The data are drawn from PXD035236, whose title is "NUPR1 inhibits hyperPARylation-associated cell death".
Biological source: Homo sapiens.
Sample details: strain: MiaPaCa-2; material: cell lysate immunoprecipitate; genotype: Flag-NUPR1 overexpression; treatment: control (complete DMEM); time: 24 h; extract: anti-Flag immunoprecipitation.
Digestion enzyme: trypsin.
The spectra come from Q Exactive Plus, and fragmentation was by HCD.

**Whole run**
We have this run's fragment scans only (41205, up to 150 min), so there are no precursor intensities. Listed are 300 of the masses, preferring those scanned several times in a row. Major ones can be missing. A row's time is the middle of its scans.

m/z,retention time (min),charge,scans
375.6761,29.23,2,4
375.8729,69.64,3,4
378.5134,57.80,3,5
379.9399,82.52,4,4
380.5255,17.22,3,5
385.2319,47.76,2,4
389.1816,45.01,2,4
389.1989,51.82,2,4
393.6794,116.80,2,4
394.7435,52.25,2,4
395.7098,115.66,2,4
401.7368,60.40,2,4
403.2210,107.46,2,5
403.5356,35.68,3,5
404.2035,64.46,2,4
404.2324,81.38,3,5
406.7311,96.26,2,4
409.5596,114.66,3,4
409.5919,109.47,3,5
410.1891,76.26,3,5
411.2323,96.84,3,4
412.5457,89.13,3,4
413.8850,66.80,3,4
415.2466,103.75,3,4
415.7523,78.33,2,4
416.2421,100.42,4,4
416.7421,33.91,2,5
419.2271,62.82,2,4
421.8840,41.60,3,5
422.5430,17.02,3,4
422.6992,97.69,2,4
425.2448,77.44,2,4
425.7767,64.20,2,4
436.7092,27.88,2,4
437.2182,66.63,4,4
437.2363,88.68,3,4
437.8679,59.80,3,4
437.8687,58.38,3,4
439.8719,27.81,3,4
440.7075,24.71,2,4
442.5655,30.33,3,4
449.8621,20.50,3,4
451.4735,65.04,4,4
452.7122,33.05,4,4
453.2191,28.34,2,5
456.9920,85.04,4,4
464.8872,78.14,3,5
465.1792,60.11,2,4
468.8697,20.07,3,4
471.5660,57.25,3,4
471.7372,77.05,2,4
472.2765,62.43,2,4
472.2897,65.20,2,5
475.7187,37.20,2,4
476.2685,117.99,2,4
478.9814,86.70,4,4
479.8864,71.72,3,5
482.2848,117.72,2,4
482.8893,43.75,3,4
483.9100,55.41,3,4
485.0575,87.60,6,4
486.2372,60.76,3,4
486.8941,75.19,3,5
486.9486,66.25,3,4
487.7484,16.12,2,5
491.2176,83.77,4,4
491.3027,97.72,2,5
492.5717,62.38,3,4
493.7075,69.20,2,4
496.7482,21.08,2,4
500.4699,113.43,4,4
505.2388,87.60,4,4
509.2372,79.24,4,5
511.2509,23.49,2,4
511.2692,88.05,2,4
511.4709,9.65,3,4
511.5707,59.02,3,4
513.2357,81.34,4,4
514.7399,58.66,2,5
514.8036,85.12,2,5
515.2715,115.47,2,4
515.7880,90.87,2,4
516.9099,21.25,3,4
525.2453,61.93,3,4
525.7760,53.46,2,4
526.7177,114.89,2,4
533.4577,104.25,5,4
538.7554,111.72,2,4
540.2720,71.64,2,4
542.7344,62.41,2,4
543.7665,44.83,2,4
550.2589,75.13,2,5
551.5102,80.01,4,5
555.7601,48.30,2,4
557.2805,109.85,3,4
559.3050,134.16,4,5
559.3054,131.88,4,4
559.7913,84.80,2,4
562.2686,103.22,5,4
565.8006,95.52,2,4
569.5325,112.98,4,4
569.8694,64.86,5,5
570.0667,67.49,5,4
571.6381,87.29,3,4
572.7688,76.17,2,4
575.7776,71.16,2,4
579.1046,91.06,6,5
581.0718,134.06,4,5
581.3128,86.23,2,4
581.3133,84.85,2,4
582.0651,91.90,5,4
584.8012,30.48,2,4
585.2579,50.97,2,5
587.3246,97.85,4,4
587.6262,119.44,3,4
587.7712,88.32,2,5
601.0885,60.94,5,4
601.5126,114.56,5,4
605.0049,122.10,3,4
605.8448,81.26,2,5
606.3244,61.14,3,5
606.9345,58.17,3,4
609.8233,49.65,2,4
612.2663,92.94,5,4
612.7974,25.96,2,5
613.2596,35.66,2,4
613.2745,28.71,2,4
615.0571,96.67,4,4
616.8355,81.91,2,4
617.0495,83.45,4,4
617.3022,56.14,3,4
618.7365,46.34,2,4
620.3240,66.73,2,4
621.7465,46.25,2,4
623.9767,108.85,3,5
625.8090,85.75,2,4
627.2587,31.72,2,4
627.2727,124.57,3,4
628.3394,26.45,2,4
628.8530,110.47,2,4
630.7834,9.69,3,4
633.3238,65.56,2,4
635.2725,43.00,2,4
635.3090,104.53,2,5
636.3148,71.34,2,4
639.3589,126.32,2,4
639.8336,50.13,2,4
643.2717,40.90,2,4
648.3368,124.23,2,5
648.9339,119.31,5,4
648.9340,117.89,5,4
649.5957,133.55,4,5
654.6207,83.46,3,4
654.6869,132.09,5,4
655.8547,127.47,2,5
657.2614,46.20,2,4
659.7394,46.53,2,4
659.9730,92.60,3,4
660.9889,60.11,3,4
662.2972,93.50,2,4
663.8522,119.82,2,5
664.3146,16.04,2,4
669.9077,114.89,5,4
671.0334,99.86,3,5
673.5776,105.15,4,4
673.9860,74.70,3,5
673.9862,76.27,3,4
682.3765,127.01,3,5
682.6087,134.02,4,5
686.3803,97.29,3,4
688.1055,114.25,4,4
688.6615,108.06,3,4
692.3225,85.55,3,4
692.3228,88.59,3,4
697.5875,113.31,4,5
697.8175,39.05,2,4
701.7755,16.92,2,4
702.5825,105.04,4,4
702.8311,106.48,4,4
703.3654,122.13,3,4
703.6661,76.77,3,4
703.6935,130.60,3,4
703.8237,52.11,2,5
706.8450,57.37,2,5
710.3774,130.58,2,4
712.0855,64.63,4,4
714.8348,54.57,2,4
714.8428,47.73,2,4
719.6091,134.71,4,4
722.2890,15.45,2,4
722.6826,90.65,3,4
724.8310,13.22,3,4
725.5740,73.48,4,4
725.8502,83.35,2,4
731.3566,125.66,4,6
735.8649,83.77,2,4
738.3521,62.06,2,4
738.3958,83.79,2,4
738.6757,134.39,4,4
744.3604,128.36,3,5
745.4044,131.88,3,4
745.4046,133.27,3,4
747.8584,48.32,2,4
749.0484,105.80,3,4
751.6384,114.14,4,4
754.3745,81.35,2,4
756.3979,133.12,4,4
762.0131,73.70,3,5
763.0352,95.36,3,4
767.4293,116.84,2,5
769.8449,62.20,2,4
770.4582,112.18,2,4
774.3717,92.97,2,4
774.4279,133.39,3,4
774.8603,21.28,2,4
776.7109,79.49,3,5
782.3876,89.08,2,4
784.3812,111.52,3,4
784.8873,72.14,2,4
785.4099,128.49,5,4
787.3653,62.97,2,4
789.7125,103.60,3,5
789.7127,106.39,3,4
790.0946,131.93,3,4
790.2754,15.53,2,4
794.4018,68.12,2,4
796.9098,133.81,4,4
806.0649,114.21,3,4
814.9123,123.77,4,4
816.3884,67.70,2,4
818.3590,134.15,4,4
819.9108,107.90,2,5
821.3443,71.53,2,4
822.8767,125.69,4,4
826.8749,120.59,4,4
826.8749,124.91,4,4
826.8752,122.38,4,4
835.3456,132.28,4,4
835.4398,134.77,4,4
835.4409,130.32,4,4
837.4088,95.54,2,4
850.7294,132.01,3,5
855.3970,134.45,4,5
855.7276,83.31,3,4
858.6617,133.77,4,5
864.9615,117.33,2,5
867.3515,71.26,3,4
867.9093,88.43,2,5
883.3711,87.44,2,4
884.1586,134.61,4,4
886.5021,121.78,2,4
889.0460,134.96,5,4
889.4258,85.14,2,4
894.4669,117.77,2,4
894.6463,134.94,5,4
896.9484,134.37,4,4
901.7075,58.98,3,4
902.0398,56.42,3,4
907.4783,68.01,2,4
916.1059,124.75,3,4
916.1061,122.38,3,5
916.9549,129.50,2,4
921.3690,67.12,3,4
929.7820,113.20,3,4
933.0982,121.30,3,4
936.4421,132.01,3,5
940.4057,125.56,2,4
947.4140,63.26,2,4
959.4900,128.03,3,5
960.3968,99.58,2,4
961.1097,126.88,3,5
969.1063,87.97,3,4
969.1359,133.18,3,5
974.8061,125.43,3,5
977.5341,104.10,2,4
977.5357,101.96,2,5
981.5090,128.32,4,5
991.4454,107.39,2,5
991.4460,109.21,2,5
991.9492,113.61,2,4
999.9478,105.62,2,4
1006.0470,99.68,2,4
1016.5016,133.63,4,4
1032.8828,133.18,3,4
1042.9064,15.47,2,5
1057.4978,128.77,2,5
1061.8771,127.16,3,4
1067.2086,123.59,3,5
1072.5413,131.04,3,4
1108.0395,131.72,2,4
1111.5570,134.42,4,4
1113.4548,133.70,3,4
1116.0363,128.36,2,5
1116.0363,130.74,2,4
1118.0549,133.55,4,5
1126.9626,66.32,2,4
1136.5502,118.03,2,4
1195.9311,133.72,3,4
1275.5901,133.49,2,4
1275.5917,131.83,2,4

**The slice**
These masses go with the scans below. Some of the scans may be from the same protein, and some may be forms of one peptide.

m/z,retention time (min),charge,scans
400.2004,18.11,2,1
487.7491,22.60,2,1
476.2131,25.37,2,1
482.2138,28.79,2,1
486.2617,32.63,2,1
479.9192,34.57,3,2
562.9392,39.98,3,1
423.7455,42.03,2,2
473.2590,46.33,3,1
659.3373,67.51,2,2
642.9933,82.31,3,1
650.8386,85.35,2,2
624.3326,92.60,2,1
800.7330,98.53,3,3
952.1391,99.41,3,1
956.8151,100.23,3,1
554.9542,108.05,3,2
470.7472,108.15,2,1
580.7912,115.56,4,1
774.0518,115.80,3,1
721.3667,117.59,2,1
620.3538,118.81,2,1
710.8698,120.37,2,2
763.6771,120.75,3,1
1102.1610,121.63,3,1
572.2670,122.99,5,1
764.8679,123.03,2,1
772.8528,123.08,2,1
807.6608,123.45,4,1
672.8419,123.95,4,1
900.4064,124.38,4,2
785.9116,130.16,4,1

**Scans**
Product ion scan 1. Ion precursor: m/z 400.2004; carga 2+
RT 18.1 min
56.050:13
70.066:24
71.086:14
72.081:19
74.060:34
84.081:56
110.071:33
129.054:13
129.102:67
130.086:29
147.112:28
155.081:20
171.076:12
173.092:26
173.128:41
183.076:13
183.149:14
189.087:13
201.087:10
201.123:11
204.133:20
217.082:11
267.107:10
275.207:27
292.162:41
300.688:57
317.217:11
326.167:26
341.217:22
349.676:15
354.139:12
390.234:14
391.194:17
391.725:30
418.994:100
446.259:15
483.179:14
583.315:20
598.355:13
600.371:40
Annotated peaks: 147.112 -> y1, 204.133 -> y2, 317.217 -> y3, 446.259 -> y4, 583.315 -> y5, 292.162 -> y5++, 349.676 -> y6++, 217.082 -> b2, 354.139 -> b3, 483.179 -> b4, 129.102 -> y1-H2O, 130.086 -> y1-NH3, 74.060 -> a1, 189.087 -> a2, 391.194 -> precursor-H2O++, 84.081 -> imm K-NH3, 110.071 -> imm H
Leading candidate: TDHELGK
Est. probability: 0.99
Other contenders: none in contention

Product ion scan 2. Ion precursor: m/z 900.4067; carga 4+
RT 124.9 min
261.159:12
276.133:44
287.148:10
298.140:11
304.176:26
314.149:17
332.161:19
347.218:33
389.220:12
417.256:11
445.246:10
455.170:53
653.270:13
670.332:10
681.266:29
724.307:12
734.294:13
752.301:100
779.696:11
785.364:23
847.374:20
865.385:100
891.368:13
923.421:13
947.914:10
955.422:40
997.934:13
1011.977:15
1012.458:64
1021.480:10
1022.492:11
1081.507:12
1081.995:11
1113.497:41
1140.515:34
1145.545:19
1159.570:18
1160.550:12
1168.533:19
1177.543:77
Annotated peaks: 304.176 -> b2, 455.170 -> b3, 681.266 -> b5, 752.301 -> b6, 865.385 -> b7, 1012.458 -> b8, 1140.515 -> b9, 287.148 -> b2-NH3, 734.294 -> b6-H2O, 847.374 -> b7-H2O, 653.270 -> a5, 724.307 -> a6, 261.159 -> int LF, 276.133 -> int FQ, 298.140 -> int PEA, 332.161 -> int SIM, 389.220 -> int LFQ
Leading candidate: FRC[Trioxidation]PEALFQPC[Carbamidomethyl]FLGMESC[Carbamidomethyl]GIHETTFNSIMK
Est. probability: 0.40
Other contenders: none in contention

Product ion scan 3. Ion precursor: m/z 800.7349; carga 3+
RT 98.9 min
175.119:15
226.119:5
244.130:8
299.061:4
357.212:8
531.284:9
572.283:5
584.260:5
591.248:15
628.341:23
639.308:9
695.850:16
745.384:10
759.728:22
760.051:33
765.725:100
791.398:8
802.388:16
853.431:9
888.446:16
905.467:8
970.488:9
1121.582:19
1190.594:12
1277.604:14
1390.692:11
Annotated peaks: 175.119 -> y1, 1277.604 -> y10, 639.308 -> y10++, 1390.692 -> y11, 695.850 -> y11++, 1121.582 -> b9
Leading candidate: ILPRM[Oxidation]HEDINEEWISDKTR isolated at M+2
Est. probability: 0.55
Other contenders: none in contention

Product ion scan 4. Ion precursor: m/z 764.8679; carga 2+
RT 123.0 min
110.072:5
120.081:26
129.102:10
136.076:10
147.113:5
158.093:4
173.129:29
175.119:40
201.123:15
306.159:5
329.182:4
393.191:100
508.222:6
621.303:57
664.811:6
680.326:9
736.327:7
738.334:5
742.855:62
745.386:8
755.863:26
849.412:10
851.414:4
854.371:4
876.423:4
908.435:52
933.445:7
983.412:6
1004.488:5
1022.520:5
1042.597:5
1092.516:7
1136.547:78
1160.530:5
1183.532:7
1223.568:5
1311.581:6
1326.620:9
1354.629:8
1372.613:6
Annotated peaks: 175.119 -> y1, 306.159 -> y2, 393.191 -> y3, 508.222 -> y4, 621.303 -> y5, 736.327 -> y6, 849.412 -> y7, 664.811 -> y11++, 201.123 -> b2, 329.182 -> b3, 680.326 -> b6, 908.435 -> b8, 1136.547 -> b10, 1223.568 -> b11, 1354.629 -> b12, 158.093 -> y1-NH3, 983.412 -> y8-NH3, 1183.532 -> y10-NH3, 1311.581 -> y11-NH3, 1004.488 -> b9-NH3, 173.129 -> a2, 1326.620 -> a12, 755.863 -> precursor-H2O++
Leading candidate: TVQSLEIDLDSMR + a sodium ion in place of a proton (+21.982 Da) (site open)
Est. probability: 0.90
Other contenders: none in contention

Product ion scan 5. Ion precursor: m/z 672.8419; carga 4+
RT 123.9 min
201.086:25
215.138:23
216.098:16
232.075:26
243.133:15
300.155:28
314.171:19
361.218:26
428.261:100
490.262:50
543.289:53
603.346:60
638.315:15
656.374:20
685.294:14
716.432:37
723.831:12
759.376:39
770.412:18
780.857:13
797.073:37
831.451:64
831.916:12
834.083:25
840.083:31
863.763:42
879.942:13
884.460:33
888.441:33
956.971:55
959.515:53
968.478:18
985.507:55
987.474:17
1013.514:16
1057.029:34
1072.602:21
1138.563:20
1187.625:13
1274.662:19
Annotated peaks: 361.218 -> y3, 490.262 -> y4, 603.346 -> y5, 716.432 -> y6, 831.451 -> y7, 959.515 -> y8, 1072.602 -> y9, 1187.625 -> y10, 1274.662 -> y11, 888.441 -> y16++, 956.971 -> y17++, 638.315 -> y17+++, 1013.514 -> y18++, 1057.029 -> y19++, 1138.563 -> y20++, 759.376 -> y20+++, 797.073 -> y21+++, 840.083 -> y22+++, 863.763 -> y23+++, 300.155 -> b3, 201.086 -> int AE, 215.138 -> int EL-CO, 243.133 -> int EL, 314.171 -> int AEL
Leading candidate: VAELYSIHNSGDKSDIQDLLESVR
Est. probability: 0.99
Other contenders: none in contention

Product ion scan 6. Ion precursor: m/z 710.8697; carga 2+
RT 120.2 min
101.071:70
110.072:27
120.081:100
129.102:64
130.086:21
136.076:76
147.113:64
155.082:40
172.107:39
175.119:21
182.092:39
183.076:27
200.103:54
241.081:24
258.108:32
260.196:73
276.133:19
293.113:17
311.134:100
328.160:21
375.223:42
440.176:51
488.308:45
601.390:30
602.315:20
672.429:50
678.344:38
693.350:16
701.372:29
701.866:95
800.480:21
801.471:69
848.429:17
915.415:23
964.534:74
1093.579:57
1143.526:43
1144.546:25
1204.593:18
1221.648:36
Annotated peaks: 147.113 -> y1, 260.196 -> y2, 375.223 -> y3, 488.308 -> y4, 601.390 -> y5, 672.429 -> y6, 801.471 -> y7, 964.534 -> y8, 1093.579 -> y9, 200.103 -> b2, 328.160 -> b3, 129.102 -> y1-H2O, 130.086 -> y1-NH3, 602.315 -> y10-H2O++, 182.092 -> b2-H2O, 183.076 -> b2-NH3, 311.134 -> b3-NH3, 440.176 -> b4-NH3, 915.415 -> b8-H2O, 1143.526 -> b10-H2O, 101.071 -> a1, 172.107 -> a2, 701.866 -> precursor-H2O++, 258.108 -> int QE, 293.113 -> int EY, 136.076 -> imm Y
Leading candidate: QAQEYEALLN[Deamidated]IK
Est. probability: 0.99
Other contenders: none in contention

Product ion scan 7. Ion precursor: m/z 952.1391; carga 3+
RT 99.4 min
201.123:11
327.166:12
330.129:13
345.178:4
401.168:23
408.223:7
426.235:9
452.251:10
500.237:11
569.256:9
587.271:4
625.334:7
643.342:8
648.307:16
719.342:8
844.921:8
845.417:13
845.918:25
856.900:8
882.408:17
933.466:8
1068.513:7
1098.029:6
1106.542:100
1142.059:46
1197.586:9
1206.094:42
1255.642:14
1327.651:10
Annotated peaks: 648.307 -> y8, 719.342 -> y9, 882.408 -> y10, 1068.513 -> y12, 1106.542 -> y24++, 1142.059 -> y25++, 1206.094 -> y26++, 1327.651 -> y29++, 201.123 -> b2, 345.178 -> b4, 643.342 -> b7, 1098.029 -> y24-NH3++, 1197.586 -> y26-NH3++, 327.166 -> b4-H2O, 426.235 -> b5-H2O, 625.334 -> b7-H2O
Leading candidate: SLGSVQAPSYGARPVSSAASVYAGAGGSGSR
Est. probability: 0.90
Other contenders: none in contention

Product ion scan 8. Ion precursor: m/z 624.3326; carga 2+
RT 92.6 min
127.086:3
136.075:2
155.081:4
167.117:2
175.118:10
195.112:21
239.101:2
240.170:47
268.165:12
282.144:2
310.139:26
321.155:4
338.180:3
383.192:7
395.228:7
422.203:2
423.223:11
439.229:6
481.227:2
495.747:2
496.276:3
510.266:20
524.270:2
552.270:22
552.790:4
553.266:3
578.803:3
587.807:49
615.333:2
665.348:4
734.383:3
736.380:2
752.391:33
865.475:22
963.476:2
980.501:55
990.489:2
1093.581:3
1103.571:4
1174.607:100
Annotated peaks: 175.118 -> y1, 338.180 -> y2, 439.229 -> y3, 980.501 -> y7, 1093.581 -> y8, 155.081 -> b2, 268.165 -> b3, 321.155 -> y2-NH3, 422.203 -> y3-NH3, 963.476 -> y7-NH3, 127.086 -> a2, 240.170 -> a3, 615.333 -> precursor-H2O++, 136.075 -> imm Y
Leading candidate: T[Dehydrated]ALNRRDTYR
Est. probability: 0.90
Other contenders: none in contention

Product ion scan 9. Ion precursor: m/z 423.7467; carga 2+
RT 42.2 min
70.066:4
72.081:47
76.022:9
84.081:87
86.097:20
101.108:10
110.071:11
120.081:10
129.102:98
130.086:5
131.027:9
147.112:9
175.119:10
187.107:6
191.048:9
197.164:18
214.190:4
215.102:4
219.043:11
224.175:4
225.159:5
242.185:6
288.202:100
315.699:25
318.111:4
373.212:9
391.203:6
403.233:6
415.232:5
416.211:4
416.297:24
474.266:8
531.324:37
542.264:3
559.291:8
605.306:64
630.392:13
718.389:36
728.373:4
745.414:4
Annotated peaks: 175.119 -> y1, 288.202 -> y2, 403.233 -> y3, 474.266 -> y4, 605.306 -> y5, 718.389 -> y6, 242.185 -> b2, 559.291 -> b5, 224.175 -> b2-H2O, 225.159 -> b2-NH3, 542.264 -> b5-NH3, 101.108 -> a1, 214.190 -> a2, 415.232 -> precursor-NH3++, 318.111 -> int MAD, 84.081 -> imm K-NH3, 86.097 -> imm L/I
Leading candidate: KIMADIR
Est. probability: 0.99
Other contenders: none in contention

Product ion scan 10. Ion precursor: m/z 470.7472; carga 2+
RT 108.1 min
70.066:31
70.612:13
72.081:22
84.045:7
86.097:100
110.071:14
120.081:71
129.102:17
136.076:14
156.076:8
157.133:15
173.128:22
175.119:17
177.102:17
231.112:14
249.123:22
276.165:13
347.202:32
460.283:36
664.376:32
Annotated peaks: 175.119 -> y1, 276.165 -> y2, 347.202 -> y3, 460.283 -> y4, 664.376 -> y6, 249.123 -> a2, 84.045 -> imm E-H2O, 86.097 -> imm L/I, 120.081 -> imm F
Leading candidate: EFGFLATR
Est. probability: 0.99
Other contenders: none in contention

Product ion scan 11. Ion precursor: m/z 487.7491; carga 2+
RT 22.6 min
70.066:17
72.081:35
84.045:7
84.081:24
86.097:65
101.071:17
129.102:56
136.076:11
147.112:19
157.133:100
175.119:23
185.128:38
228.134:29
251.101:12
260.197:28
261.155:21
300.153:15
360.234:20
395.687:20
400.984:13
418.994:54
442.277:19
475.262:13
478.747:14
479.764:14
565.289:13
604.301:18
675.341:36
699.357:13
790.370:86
Annotated peaks: 175.119 -> y1, 360.234 -> y3, 475.262 -> y4, 604.301 -> y5, 675.341 -> y6, 790.370 -> y7, 395.687 -> y7++, 185.128 -> b2, 300.153 -> b3, 157.133 -> a2, 478.747 -> precursor-H2O++, 84.045 -> imm E-H2O, 84.081 -> imm K-NH3, 86.097 -> imm L/I
Leading candidate: ALDAEDGKR
Est. probability: 0.99
Other contenders: none in contention

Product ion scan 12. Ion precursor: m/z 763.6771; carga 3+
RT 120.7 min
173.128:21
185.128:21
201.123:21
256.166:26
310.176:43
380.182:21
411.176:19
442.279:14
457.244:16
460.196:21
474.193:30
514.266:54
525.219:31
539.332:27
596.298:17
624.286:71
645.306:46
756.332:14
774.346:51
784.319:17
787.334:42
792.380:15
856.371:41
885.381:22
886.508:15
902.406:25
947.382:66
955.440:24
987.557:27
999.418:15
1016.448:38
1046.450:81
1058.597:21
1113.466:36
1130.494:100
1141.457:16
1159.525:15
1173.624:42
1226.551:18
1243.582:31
Annotated peaks: 310.176 -> y2, 457.244 -> y3, 514.266 -> y4, 645.306 -> y5, 774.346 -> y6, 902.406 -> y7, 1016.448 -> y8, 1130.494 -> y9, 1243.582 -> y10, 411.176 -> b3, 525.219 -> b4, 624.286 -> b5, 947.382 -> b7, 474.193 -> b7++, 1046.450 -> b8, 1159.525 -> b9, 756.332 -> y6-H2O, 885.381 -> y7-NH3, 999.418 -> y8-NH3, 1113.466 -> y9-NH3, 1226.551 -> y10-NH3
Leading candidate: SWHNVYC[Carbamidomethyl]VINNQEMGFYK
Est. probability: 0.99
Other contenders: none in contention

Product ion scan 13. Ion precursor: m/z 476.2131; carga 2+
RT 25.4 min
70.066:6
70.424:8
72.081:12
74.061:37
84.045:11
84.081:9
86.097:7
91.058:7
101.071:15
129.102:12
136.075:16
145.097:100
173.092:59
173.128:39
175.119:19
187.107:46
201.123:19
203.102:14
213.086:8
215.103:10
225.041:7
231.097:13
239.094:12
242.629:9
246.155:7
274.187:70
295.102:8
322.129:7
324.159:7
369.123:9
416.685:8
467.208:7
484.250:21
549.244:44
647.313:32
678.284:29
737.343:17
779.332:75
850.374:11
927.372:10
Annotated peaks: 175.119 -> y1, 274.187 -> y2, 549.244 -> y4, 678.284 -> y5, 779.332 -> y6, 850.374 -> y7, 173.092 -> b2, 416.685 -> y7-H2O++, 74.061 -> a1, 145.097 -> a2, 467.208 -> precursor-H2O++, 187.107 -> int DV-CO, 203.102 -> int TE-CO, 213.086 -> int TE-H2O, 215.103 -> int DV, 231.097 -> int TE, 72.081 -> imm V, 84.045 -> imm E-H2O
Leading candidate: TATEC[Carbamidomethyl]DVR
Est. probability: 0.99
Other contenders: none in contention

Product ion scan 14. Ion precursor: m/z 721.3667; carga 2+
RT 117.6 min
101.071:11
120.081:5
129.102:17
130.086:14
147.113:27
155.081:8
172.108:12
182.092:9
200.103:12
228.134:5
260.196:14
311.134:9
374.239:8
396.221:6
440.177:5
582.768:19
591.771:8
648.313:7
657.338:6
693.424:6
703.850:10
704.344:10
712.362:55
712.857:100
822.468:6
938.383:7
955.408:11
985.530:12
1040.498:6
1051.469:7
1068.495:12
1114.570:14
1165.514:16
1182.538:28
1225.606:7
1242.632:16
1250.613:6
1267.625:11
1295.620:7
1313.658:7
Compared with scan 6, the neutral mass is about 20.99 Da heavier. The peaks in common include that scan's b2, y1 and y2. Shifted by that mass: that scan's y7 to 822.468, y8 to 985.530, y9 to 1114.570.
Annotated peaks: 147.113 -> y1, 260.196 -> y2, 374.239 -> y3, 822.468 -> y7, 985.530 -> y8, 1114.570 -> y9, 1242.632 -> y10, 1313.658 -> y11, 657.338 -> y11++, 200.103 -> b2, 955.408 -> b8, 1068.495 -> b9, 1182.538 -> b10, 1295.620 -> b11, 129.102 -> y1-H2O, 130.086 -> y1-NH3, 1225.606 -> y10-NH3, 182.092 -> b2-H2O, 311.134 -> b3-NH3, 440.177 -> b4-NH3, 938.383 -> b8-NH3, 1051.469 -> b9-NH3, 1165.514 -> b10-NH3, 101.071 -> a1, 172.108 -> a2, 1040.498 -> a9, 1267.625 -> a11, 712.362 -> precursor-H2O++, 712.857 -> precursor-NH3++, 228.134 -> int LN
Leading candidate: QAQEYEALLNIK, carrying a sodium ion in place of a proton (+21.982 Da) at an undetermined site
Est. probability: 0.90
Other contenders: none in contention

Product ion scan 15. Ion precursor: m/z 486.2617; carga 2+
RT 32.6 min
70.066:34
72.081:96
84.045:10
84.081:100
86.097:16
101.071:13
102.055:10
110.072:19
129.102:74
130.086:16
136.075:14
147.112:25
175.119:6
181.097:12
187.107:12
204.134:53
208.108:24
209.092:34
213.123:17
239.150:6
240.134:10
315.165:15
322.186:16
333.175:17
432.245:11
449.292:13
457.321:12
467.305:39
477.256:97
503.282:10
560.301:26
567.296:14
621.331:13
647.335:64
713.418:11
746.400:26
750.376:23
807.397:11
Annotated peaks: 147.112 -> y1, 204.134 -> y2, 333.175 -> y3, 432.245 -> y4, 503.282 -> y5, 560.301 -> y6, 647.335 -> y7, 746.400 -> y8, 129.102 -> y1-H2O, 130.086 -> y1-NH3, 187.107 -> y2-NH3, 315.165 -> y3-H2O, 208.108 -> b2-H2O, 209.092 -> b2-NH3, 621.331 -> b7-H2O, 750.376 -> b8-H2O, 807.397 -> b9-H2O, 101.071 -> a1, 477.256 -> precursor-H2O++, 70.066 -> imm P, 72.081 -> imm V, 84.045 -> imm E-H2O, 84.081 -> imm K-NH3, 102.055 -> imm E
Leading candidate: QPVSGAVEGK
Est. probability: 0.99
Other contenders: none in contention

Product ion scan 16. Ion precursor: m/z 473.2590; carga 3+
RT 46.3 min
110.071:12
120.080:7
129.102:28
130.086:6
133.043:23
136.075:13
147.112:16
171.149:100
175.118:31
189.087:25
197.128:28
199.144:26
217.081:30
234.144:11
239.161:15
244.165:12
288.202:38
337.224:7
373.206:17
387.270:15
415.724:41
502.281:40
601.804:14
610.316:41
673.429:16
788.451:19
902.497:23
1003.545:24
Annotated peaks: 175.118 -> y1, 288.202 -> y2, 387.270 -> y3, 673.429 -> y5, 337.224 -> y5++, 788.451 -> y6, 902.497 -> y7, 1003.545 -> y8, 502.281 -> y8++, 610.316 -> y10++, 199.144 -> b2, 601.804 -> y10-NH3++, 171.149 -> a2, 189.087 -> int SE-CO, 217.081 -> int SE
Leading candidate: VVSETNDTK[Carbamidomethyl]VLR
Est. probability: 0.70
Other contenders: none in contention

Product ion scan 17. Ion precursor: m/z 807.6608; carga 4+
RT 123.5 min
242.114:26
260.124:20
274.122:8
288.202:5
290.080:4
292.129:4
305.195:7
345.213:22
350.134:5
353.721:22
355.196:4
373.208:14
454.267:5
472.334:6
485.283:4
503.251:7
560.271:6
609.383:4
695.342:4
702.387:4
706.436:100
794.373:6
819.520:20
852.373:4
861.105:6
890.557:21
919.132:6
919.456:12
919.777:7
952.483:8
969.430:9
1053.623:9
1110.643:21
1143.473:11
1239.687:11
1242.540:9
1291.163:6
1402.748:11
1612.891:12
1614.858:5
Annotated peaks: 288.202 -> y2, 609.383 -> y5, 305.195 -> y5++, 706.436 -> y6, 353.721 -> y6++, 819.520 -> y7, 890.557 -> y8, 1053.623 -> y9, 1110.643 -> y10, 1239.687 -> y11, 1402.748 -> y12, 1612.891 -> y14, 952.483 -> y26+++, 260.124 -> b3, 373.208 -> b4, 242.114 -> b3-H2O, 355.196 -> b4-H2O, 454.267 -> b5-H2O, 345.213 -> a4, 292.129 -> int GYA, 350.134 -> int YEG, 503.251 -> int PIYE, 560.271 -> int PIYEG
Leading candidate: TTGIVM[Dioxidation]DSGDGVTHIVPIYEGYALPHAILR
Est. probability: 0.30
Other contenders: none in contention

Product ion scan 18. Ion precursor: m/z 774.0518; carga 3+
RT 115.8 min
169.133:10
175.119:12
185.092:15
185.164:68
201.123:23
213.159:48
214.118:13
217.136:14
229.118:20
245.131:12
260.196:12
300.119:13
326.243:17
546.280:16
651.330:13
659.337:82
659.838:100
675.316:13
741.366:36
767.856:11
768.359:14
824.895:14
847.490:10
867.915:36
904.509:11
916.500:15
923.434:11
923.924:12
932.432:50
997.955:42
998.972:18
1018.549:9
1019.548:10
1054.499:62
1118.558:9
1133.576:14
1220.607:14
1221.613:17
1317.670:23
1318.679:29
Annotated peaks: 175.119 -> y1, 546.280 -> y4, 675.316 -> y5, 916.500 -> y7, 1118.558 -> y9, 767.856 -> y12++, 867.915 -> y14++, 932.432 -> y15++, 997.955 -> y16++, 1054.499 -> y17++, 213.159 -> b2, 326.243 -> b3, 923.434 -> y15-H2O++, 923.924 -> y15-NH3++, 185.164 -> a2, 201.123 -> int SL, 217.136 -> int LM-CO, 245.131 -> int LM, 768.359 -> y12++ isotope
Leading candidate: VILMESLC[Carbamidomethyl]QQSDKLEHFSR
Est. probability: 0.99
Other contenders: none in contention
Another precursor seems to contribute: VEPSDNGPLFTELK/2 at m/z 773.40, with 229.118 -> b2, 260.196 -> y2, 847.490 -> y7, 904.509 -> y8, 1018.549 -> y9, 1133.576 -> y10, 1220.607 -> y11, 1317.670 -> y12

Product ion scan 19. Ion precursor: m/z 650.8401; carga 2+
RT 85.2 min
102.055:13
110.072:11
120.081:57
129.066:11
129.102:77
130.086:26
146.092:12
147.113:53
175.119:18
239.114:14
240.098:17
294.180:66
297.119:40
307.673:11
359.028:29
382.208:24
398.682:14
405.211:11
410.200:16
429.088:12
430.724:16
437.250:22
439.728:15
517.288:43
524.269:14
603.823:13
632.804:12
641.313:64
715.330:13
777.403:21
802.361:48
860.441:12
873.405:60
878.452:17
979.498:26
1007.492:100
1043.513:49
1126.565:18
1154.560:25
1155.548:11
Annotated peaks: 147.113 -> y1, 294.180 -> y2, 524.269 -> y4, 517.288 -> b4, 307.673 -> b5++, 777.403 -> b6, 878.452 -> b7, 439.728 -> b7++, 1007.492 -> b8, 1154.560 -> b9, 129.102 -> y1-H2O, 130.086 -> y1-NH3, 405.211 -> y3-H2O, 860.441 -> b7-H2O, 430.724 -> b7-H2O++, 979.498 -> a8, 1126.565 -> a9, 102.055 -> imm E, 120.081 -> imm F
Leading candidate: RVFNPYTEFK
Est. probability: 0.99
Other contenders: none in contention

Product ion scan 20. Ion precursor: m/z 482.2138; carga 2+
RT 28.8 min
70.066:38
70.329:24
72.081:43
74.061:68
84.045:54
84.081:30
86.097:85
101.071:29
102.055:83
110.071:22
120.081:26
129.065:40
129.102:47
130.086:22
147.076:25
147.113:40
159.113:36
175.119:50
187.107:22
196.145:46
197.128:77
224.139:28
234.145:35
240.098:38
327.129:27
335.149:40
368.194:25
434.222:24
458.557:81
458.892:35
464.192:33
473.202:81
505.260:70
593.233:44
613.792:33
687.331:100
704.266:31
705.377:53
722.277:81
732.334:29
Annotated peaks: 175.119 -> y1, 335.149 -> y2, 464.192 -> y3, 593.233 -> y4, 722.277 -> y5, 704.266 -> y5-H2O, 224.139 -> b2-H2O, 101.071 -> a1, 84.045 -> imm E-H2O, 86.097 -> imm L/I, 102.055 -> imm E
Leading candidate: QLEEEC[Carbamidomethyl]R
Est. probability: 0.99
Other contenders: none in contention

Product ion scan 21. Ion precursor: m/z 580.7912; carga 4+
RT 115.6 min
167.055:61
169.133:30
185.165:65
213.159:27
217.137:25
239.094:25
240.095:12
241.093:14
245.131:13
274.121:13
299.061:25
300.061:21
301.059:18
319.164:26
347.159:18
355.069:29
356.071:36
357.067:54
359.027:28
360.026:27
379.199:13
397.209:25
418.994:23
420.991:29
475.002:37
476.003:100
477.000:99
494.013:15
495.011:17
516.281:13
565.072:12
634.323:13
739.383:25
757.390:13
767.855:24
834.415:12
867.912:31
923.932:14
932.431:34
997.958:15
Same neutral mass as scan 18, in a different charge state and at about the same time. The peaks in common include that scan's b2, y12++, y14++, y15++ and y16++.
Annotated peaks: 767.855 -> y12++, 867.912 -> y14++, 932.431 -> y15++, 997.958 -> y16++, 213.159 -> b2, 185.165 -> a2
Leading candidate: VILMESLC[Carbamidomethyl]QQSDKLEHFSR
Est. probability: 0.90
Other contenders: none in contention

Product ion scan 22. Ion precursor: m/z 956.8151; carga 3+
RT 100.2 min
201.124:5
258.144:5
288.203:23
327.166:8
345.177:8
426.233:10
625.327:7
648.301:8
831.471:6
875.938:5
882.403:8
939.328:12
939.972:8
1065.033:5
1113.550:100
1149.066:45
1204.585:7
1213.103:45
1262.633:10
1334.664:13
Annotated peaks: 648.301 -> y8, 882.403 -> y10, 875.938 -> y19++, 939.972 -> y21++, 1065.033 -> y23++, 1113.550 -> y24++, 1149.066 -> y25++, 1213.103 -> y26++, 1262.633 -> y27++, 1334.664 -> y29++, 201.124 -> b2, 258.144 -> b3, 345.177 -> b4, 1204.585 -> y26-NH3++, 327.166 -> b4-H2O, 426.233 -> b5-H2O, 625.327 -> b7-H2O
Leading candidate: SLGSVQAPSYGAR[Methyl]PVSSAASVYAGAGGSGSR
Est. probability: 0.35
Other contenders: none in contention

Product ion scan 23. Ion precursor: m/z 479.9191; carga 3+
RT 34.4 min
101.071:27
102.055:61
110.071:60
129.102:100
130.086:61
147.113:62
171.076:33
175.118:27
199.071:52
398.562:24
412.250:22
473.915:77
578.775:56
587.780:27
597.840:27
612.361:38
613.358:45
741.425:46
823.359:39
Annotated peaks: no assignments
Leading candidate: no reliable match

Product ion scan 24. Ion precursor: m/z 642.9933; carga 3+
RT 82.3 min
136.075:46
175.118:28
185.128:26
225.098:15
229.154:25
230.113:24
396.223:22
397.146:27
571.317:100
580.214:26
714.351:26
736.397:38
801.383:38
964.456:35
Annotated peaks: 175.118 -> y1, 714.351 -> y6, 801.383 -> y7, 225.098 -> b2, 736.397 -> b7, 136.075 -> imm Y
Leading candidate: SHGVLLEVQYSSSIHDR
Est. probability: 0.90
Other contenders: none in contention

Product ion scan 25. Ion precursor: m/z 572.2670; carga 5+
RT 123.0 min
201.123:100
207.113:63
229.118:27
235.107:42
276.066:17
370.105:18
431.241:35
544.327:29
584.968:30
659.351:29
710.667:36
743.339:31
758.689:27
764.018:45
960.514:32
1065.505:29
Annotated peaks: 431.241 -> y3, 544.327 -> y4, 659.351 -> y5, 960.514 -> y8, 584.968 -> y14+++, 1065.505 -> y17++, 710.667 -> y17+++, 764.018 -> y18+++, 235.107 -> b2, 207.113 -> a2, 201.123 -> int SL, 229.118 -> int DL, 276.066 -> int C[Carbamidomethyl]D
Leading candidate: FSLGYC[Carbamidomethyl]DFDLRPC[Carbamidomethyl]HETTVDIFHK
Est. probability: 0.90
Other contenders: none in contention

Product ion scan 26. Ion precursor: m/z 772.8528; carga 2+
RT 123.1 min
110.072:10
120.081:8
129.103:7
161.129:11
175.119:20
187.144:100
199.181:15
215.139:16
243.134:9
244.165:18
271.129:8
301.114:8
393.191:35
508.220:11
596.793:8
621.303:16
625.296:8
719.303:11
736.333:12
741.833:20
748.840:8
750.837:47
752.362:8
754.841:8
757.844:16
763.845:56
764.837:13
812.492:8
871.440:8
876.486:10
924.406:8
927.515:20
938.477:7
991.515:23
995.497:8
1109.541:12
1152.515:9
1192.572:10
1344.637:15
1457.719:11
Annotated peaks: 175.119 -> y1, 393.191 -> y3, 508.220 -> y4, 621.303 -> y5, 736.333 -> y6, 924.406 -> b8, 1152.515 -> b10, 719.303 -> y6-NH3, 763.845 -> precursor-H2O++
Leading candidate: TVQSLEIDLDSMR and a potassium ion in place of a proton (+37.956 Da), position not fixed by the fragments
Est. probability: 0.40
Other contenders: none in contention

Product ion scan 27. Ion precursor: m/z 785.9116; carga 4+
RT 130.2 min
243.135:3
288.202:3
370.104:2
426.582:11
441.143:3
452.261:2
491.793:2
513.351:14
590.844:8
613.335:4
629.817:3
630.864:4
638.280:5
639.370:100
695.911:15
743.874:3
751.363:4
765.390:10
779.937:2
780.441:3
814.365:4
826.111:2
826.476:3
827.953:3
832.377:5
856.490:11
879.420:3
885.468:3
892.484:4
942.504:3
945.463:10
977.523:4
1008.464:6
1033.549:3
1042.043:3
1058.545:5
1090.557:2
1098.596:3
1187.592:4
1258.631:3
Annotated peaks: 892.484 -> y16++, 977.523 -> y18++, 1042.043 -> y19++, 1058.545 -> b10, 1187.592 -> b11, 1258.631 -> b12, 629.817 -> b12++, 1033.549 -> y19-NH3++
Leading candidate: SLEEEKAAVTEAVRALLANQDSGEVQQVR
Est. probability: 0.60
Other contenders: none in contention

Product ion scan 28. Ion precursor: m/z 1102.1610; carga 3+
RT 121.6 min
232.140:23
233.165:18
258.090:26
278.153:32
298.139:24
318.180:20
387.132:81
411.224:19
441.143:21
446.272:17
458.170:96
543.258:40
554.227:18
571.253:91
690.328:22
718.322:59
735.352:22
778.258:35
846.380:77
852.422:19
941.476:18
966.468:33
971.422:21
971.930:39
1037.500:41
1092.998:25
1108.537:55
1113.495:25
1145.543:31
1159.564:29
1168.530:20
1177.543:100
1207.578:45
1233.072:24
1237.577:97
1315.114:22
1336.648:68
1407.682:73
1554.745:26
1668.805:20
Annotated peaks: 278.153 -> y2, 941.476 -> y8, 1207.578 -> y10, 971.422 -> y17++, 258.090 -> b2, 387.132 -> b3, 458.170 -> b4, 571.253 -> b5, 718.322 -> b6, 846.380 -> b7, 1092.998 -> y19-NH3++, 543.258 -> a5, 690.328 -> a6, 298.139 -> int PEA, 318.180 -> int FLG, 411.224 -> int PEAL, 971.930 -> y17++ isotope
Leading candidate: C[Carbamidomethyl]PEALFQPC[Carbamidomethyl]FLGMESC[Carbamidomethyl]GIHETTFNSIMK
Est. probability: 0.90
Other contenders: none in contention

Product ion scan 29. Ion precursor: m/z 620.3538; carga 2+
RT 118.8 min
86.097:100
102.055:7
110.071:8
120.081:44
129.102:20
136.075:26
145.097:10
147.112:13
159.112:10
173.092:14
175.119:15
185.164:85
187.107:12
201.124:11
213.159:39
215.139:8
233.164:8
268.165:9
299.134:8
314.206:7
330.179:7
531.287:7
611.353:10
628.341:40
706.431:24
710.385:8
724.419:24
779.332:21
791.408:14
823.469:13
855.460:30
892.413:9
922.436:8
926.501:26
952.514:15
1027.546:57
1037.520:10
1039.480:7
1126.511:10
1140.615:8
Annotated peaks: 147.112 -> y1, 724.419 -> y6, 855.460 -> y7, 926.501 -> y8, 1027.546 -> y9, 213.159 -> b2, 314.206 -> b3, 129.102 -> y1-H2O, 185.164 -> a2, 611.353 -> precursor-H2O++, 145.097 -> int TA-CO, 173.092 -> int TA, 215.139 -> int LT, 86.097 -> imm L/I, 136.075 -> imm Y
Leading candidate: VLTAMSYTILK
Est. probability: 0.99
Other contenders: none in contention

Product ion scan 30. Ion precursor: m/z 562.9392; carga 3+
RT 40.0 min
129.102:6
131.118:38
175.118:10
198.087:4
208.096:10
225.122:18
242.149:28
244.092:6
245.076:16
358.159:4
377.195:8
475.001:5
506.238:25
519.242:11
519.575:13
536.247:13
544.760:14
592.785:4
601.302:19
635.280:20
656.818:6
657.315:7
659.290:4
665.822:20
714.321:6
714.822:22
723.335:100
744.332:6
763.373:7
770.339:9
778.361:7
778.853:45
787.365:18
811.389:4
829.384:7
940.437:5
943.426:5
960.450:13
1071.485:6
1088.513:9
Annotated peaks: 601.302 -> y9++, 665.822 -> y10++, 723.335 -> y11++, 787.365 -> y12++, 242.149 -> b2, 129.102 -> y1-H2O, 592.785 -> y9-NH3++, 656.818 -> y10-H2O++, 657.315 -> y10-NH3++, 714.822 -> y11-NH3++, 778.361 -> y12-H2O++, 778.853 -> y12-NH3++, 225.122 -> b2-NH3, 244.092 -> int QD, 245.076 -> int DQ[Deamidated]
Leading candidate: LQDQ[Deamidated]KHDM[Oxidation]EREIK
Est. probability: 0.75
Other contenders: none in contention

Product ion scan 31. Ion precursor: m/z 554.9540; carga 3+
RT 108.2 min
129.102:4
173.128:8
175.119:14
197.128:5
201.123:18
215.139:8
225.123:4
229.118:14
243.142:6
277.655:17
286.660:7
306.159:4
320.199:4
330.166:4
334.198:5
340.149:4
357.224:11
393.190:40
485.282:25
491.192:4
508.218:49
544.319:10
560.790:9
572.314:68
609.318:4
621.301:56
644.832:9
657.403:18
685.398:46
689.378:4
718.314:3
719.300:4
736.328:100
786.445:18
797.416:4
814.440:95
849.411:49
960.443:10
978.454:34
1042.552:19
Compared with scan 4, this peptide measures about 134.12 Da heavier. The peaks in common include that scan's y1, y2, y3, y4, y5, y6 and y7. Shifted by that mass: that scan's b6 to 814.440 (b7 here), b8 to 1042.552 (b9 here).
Annotated peaks: 175.119 -> y1, 306.159 -> y2, 393.190 -> y3, 508.218 -> y4, 621.301 -> y5, 736.328 -> y6, 849.411 -> y7, 978.454 -> y8, 357.224 -> b3, 485.282 -> b4, 243.142 -> b4++, 572.314 -> b5, 286.660 -> b5++, 685.398 -> b6, 814.440 -> b7, 1042.552 -> b9, 491.192 -> y4-NH3, 718.314 -> y6-H2O, 719.300 -> y6-NH3, 960.443 -> y8-H2O, 277.655 -> b5-H2O++, 334.198 -> b6-H2O++, 797.416 -> b7-NH3, 544.319 -> a5, 657.403 -> a6, 786.445 -> a7, 173.128 -> int TV-CO, 201.123 -> int TV, 229.118 -> int ID, 330.166 -> int SLE
Leading candidate: RTVQSLEIDLDSMR
Est. probability: 0.99
Other contenders: none in contention

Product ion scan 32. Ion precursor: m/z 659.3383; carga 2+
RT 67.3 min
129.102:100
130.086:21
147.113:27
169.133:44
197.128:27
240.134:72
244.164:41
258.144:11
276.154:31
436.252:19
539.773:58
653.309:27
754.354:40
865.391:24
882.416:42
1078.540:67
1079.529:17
Annotated peaks: 147.113 -> y1, 276.154 -> y2, 653.309 -> y5, 754.354 -> y6, 882.416 -> y7, 1078.540 -> y9, 539.773 -> y9++, 240.134 -> b2, 436.252 -> b4, 129.102 -> y1-H2O, 130.086 -> y1-NH3, 258.144 -> y2-H2O, 865.391 -> y7-NH3, 169.133 -> int PV-CO, 197.128 -> int PV
Leading candidate: [Gln->pyro-Glu]-QKPVQTFTEEK
Est. probability: 0.99
Other contenders: none in contention

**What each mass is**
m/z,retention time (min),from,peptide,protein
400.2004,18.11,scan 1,TDHELGK,RACGAP1
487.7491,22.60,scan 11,ALDAEDGKR,USP6NL
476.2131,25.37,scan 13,TATEC[Carbamidomethyl]DVR,SPECC1L
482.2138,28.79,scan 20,QLEEEC[Carbamidomethyl]R,AFAP1
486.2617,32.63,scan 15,QPVSGAVEGK,CAVIN2
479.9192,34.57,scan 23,unknown,-
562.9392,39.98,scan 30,LQDQ[Deamidated]KHDM[Oxidation]EREIK (uncertain),"SPECC1L, if the peptide is right"
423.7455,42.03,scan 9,KIMADIR,KRT18 (or a close relative)
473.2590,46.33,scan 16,VVSETNDTK[Carbamidomethyl]VLR (uncertain),"KRT18 (or a close relative), if the peptide is right"
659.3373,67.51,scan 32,[Gln->pyro-Glu]-QKPVQTFTEEK,TMOD3
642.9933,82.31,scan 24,SHGVLLEVQYSSSIHDR,MITD1
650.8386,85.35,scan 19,RVFNPYTEFK,EFHD2
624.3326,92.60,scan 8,T[Dehydrated]ALNRRDTYR,KIDINS220
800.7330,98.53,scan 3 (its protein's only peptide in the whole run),ILPRM[Oxidation]HEDINEEWISDKTR isolated at M+2 (uncertain),"NDUFS1, if the peptide is right (rests on one peptide)"
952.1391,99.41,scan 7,SLGSVQAPSYGARPVSSAASVYAGAGGSGSR,KRT18 (or a close relative)
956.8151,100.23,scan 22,SLGSVQAPSYGAR[Methyl]PVSSAASVYAGAGGSGSR (only a guess),"KRT18 (or a close relative), if the peptide is right"
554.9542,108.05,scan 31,RTVQSLEIDLDSMR,KRT18 (or a close relative)
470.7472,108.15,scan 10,EFGFLATR,KIDINS220
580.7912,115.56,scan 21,VILMESLC[Carbamidomethyl]QQSDKLEHFSR,SPECC1L
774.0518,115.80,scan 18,VILMESLC[Carbamidomethyl]QQSDKLEHFSR,SPECC1L
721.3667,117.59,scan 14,"QAQEYEALLNIK, carrying a sodium ion in place of a proton (+21.982 Da) at an undetermined site",KRT18 (or a close relative)
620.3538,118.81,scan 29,VLTAMSYTILK,USP6NL
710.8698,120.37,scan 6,QAQEYEALLN[Deamidated]IK,KRT18 (or a close relative)
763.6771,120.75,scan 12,SWHNVYC[Carbamidomethyl]VINNQEMGFYK,SPTBN1
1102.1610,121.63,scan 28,C[Carbamidomethyl]PEALFQPC[Carbamidomethyl]FLGMESC[Carbamidomethyl]GIHETTFNSIMK,POTEE (or a close relative)
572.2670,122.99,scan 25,FSLGYC[Carbamidomethyl]DFDLRPC[Carbamidomethyl]HETTVDIFHK,MITD1
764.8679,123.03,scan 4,TVQSLEIDLDSMR with a sodium ion in place of a proton (+21.982 Da); the site is not settled,KRT18 (or a close relative)
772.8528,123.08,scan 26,TVQSLEIDLDSMR with a potassium ion in place of a proton (+37.956 Da); the site is not settled (only a guess),"KRT18 (or a close relative), if the peptide is right"
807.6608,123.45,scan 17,TTGIVM[Dioxidation]DSGDGVTHIVPIYEGYALPHAILR (only a guess),"ACTBL2, if the peptide is right"
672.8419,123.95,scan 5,VAELYSIHNSGDKSDIQDLLESVR,SPECC1L
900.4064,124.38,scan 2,FRC[Trioxidation]PEALFQPC[Carbamidomethyl]FLGMESC[Carbamidomethyl]GIHETTFNSIMK (only a guess),"POTEE (or a close relative), if the peptide is right"
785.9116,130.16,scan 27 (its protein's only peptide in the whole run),SLEEEKAAVTEAVRALLANQDSGEVQQVR (uncertain),"SARS2, if the peptide is right (rests on one peptide)"

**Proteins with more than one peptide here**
- Scans 4, 6, 7, 9, 14 and 31: 5 peptides of Keratin, type I cytoskeletal 18 (KRT18, P05783). These scans cover residues 15-45, 247-253, 301-314 and 359-370 of its 430 residues. Scans 16, 22 and 26 may belong here too.
- Scans 5, 13, 18 and 21: 3 peptides of Cytospin-A (SPECC1L, Q69YQ0). These scans cover residues 158-165, 443-461 and 590-613 of its 1117 residues. Scan 30 may belong here too.
- Scans 8 and 10: 2 peptides of Kinase D-interacting substrate of 220 kDa (KIDINS220, Q9ULH0). These scans cover residues 628-635 and 896-905 of its 1771 residues.
- Scans 11 and 29: 2 peptides of USP6 N-terminal-like protein (USP6NL, Q92738). These scans cover residues 295-305 and 536-544 of its 828 residues.
- Scans 24 and 25: 2 peptides of MIT domain-containing protein 1 (MITD1, Q8WV92). These scans cover residues 179-195 and 221-243 of its 249 residues.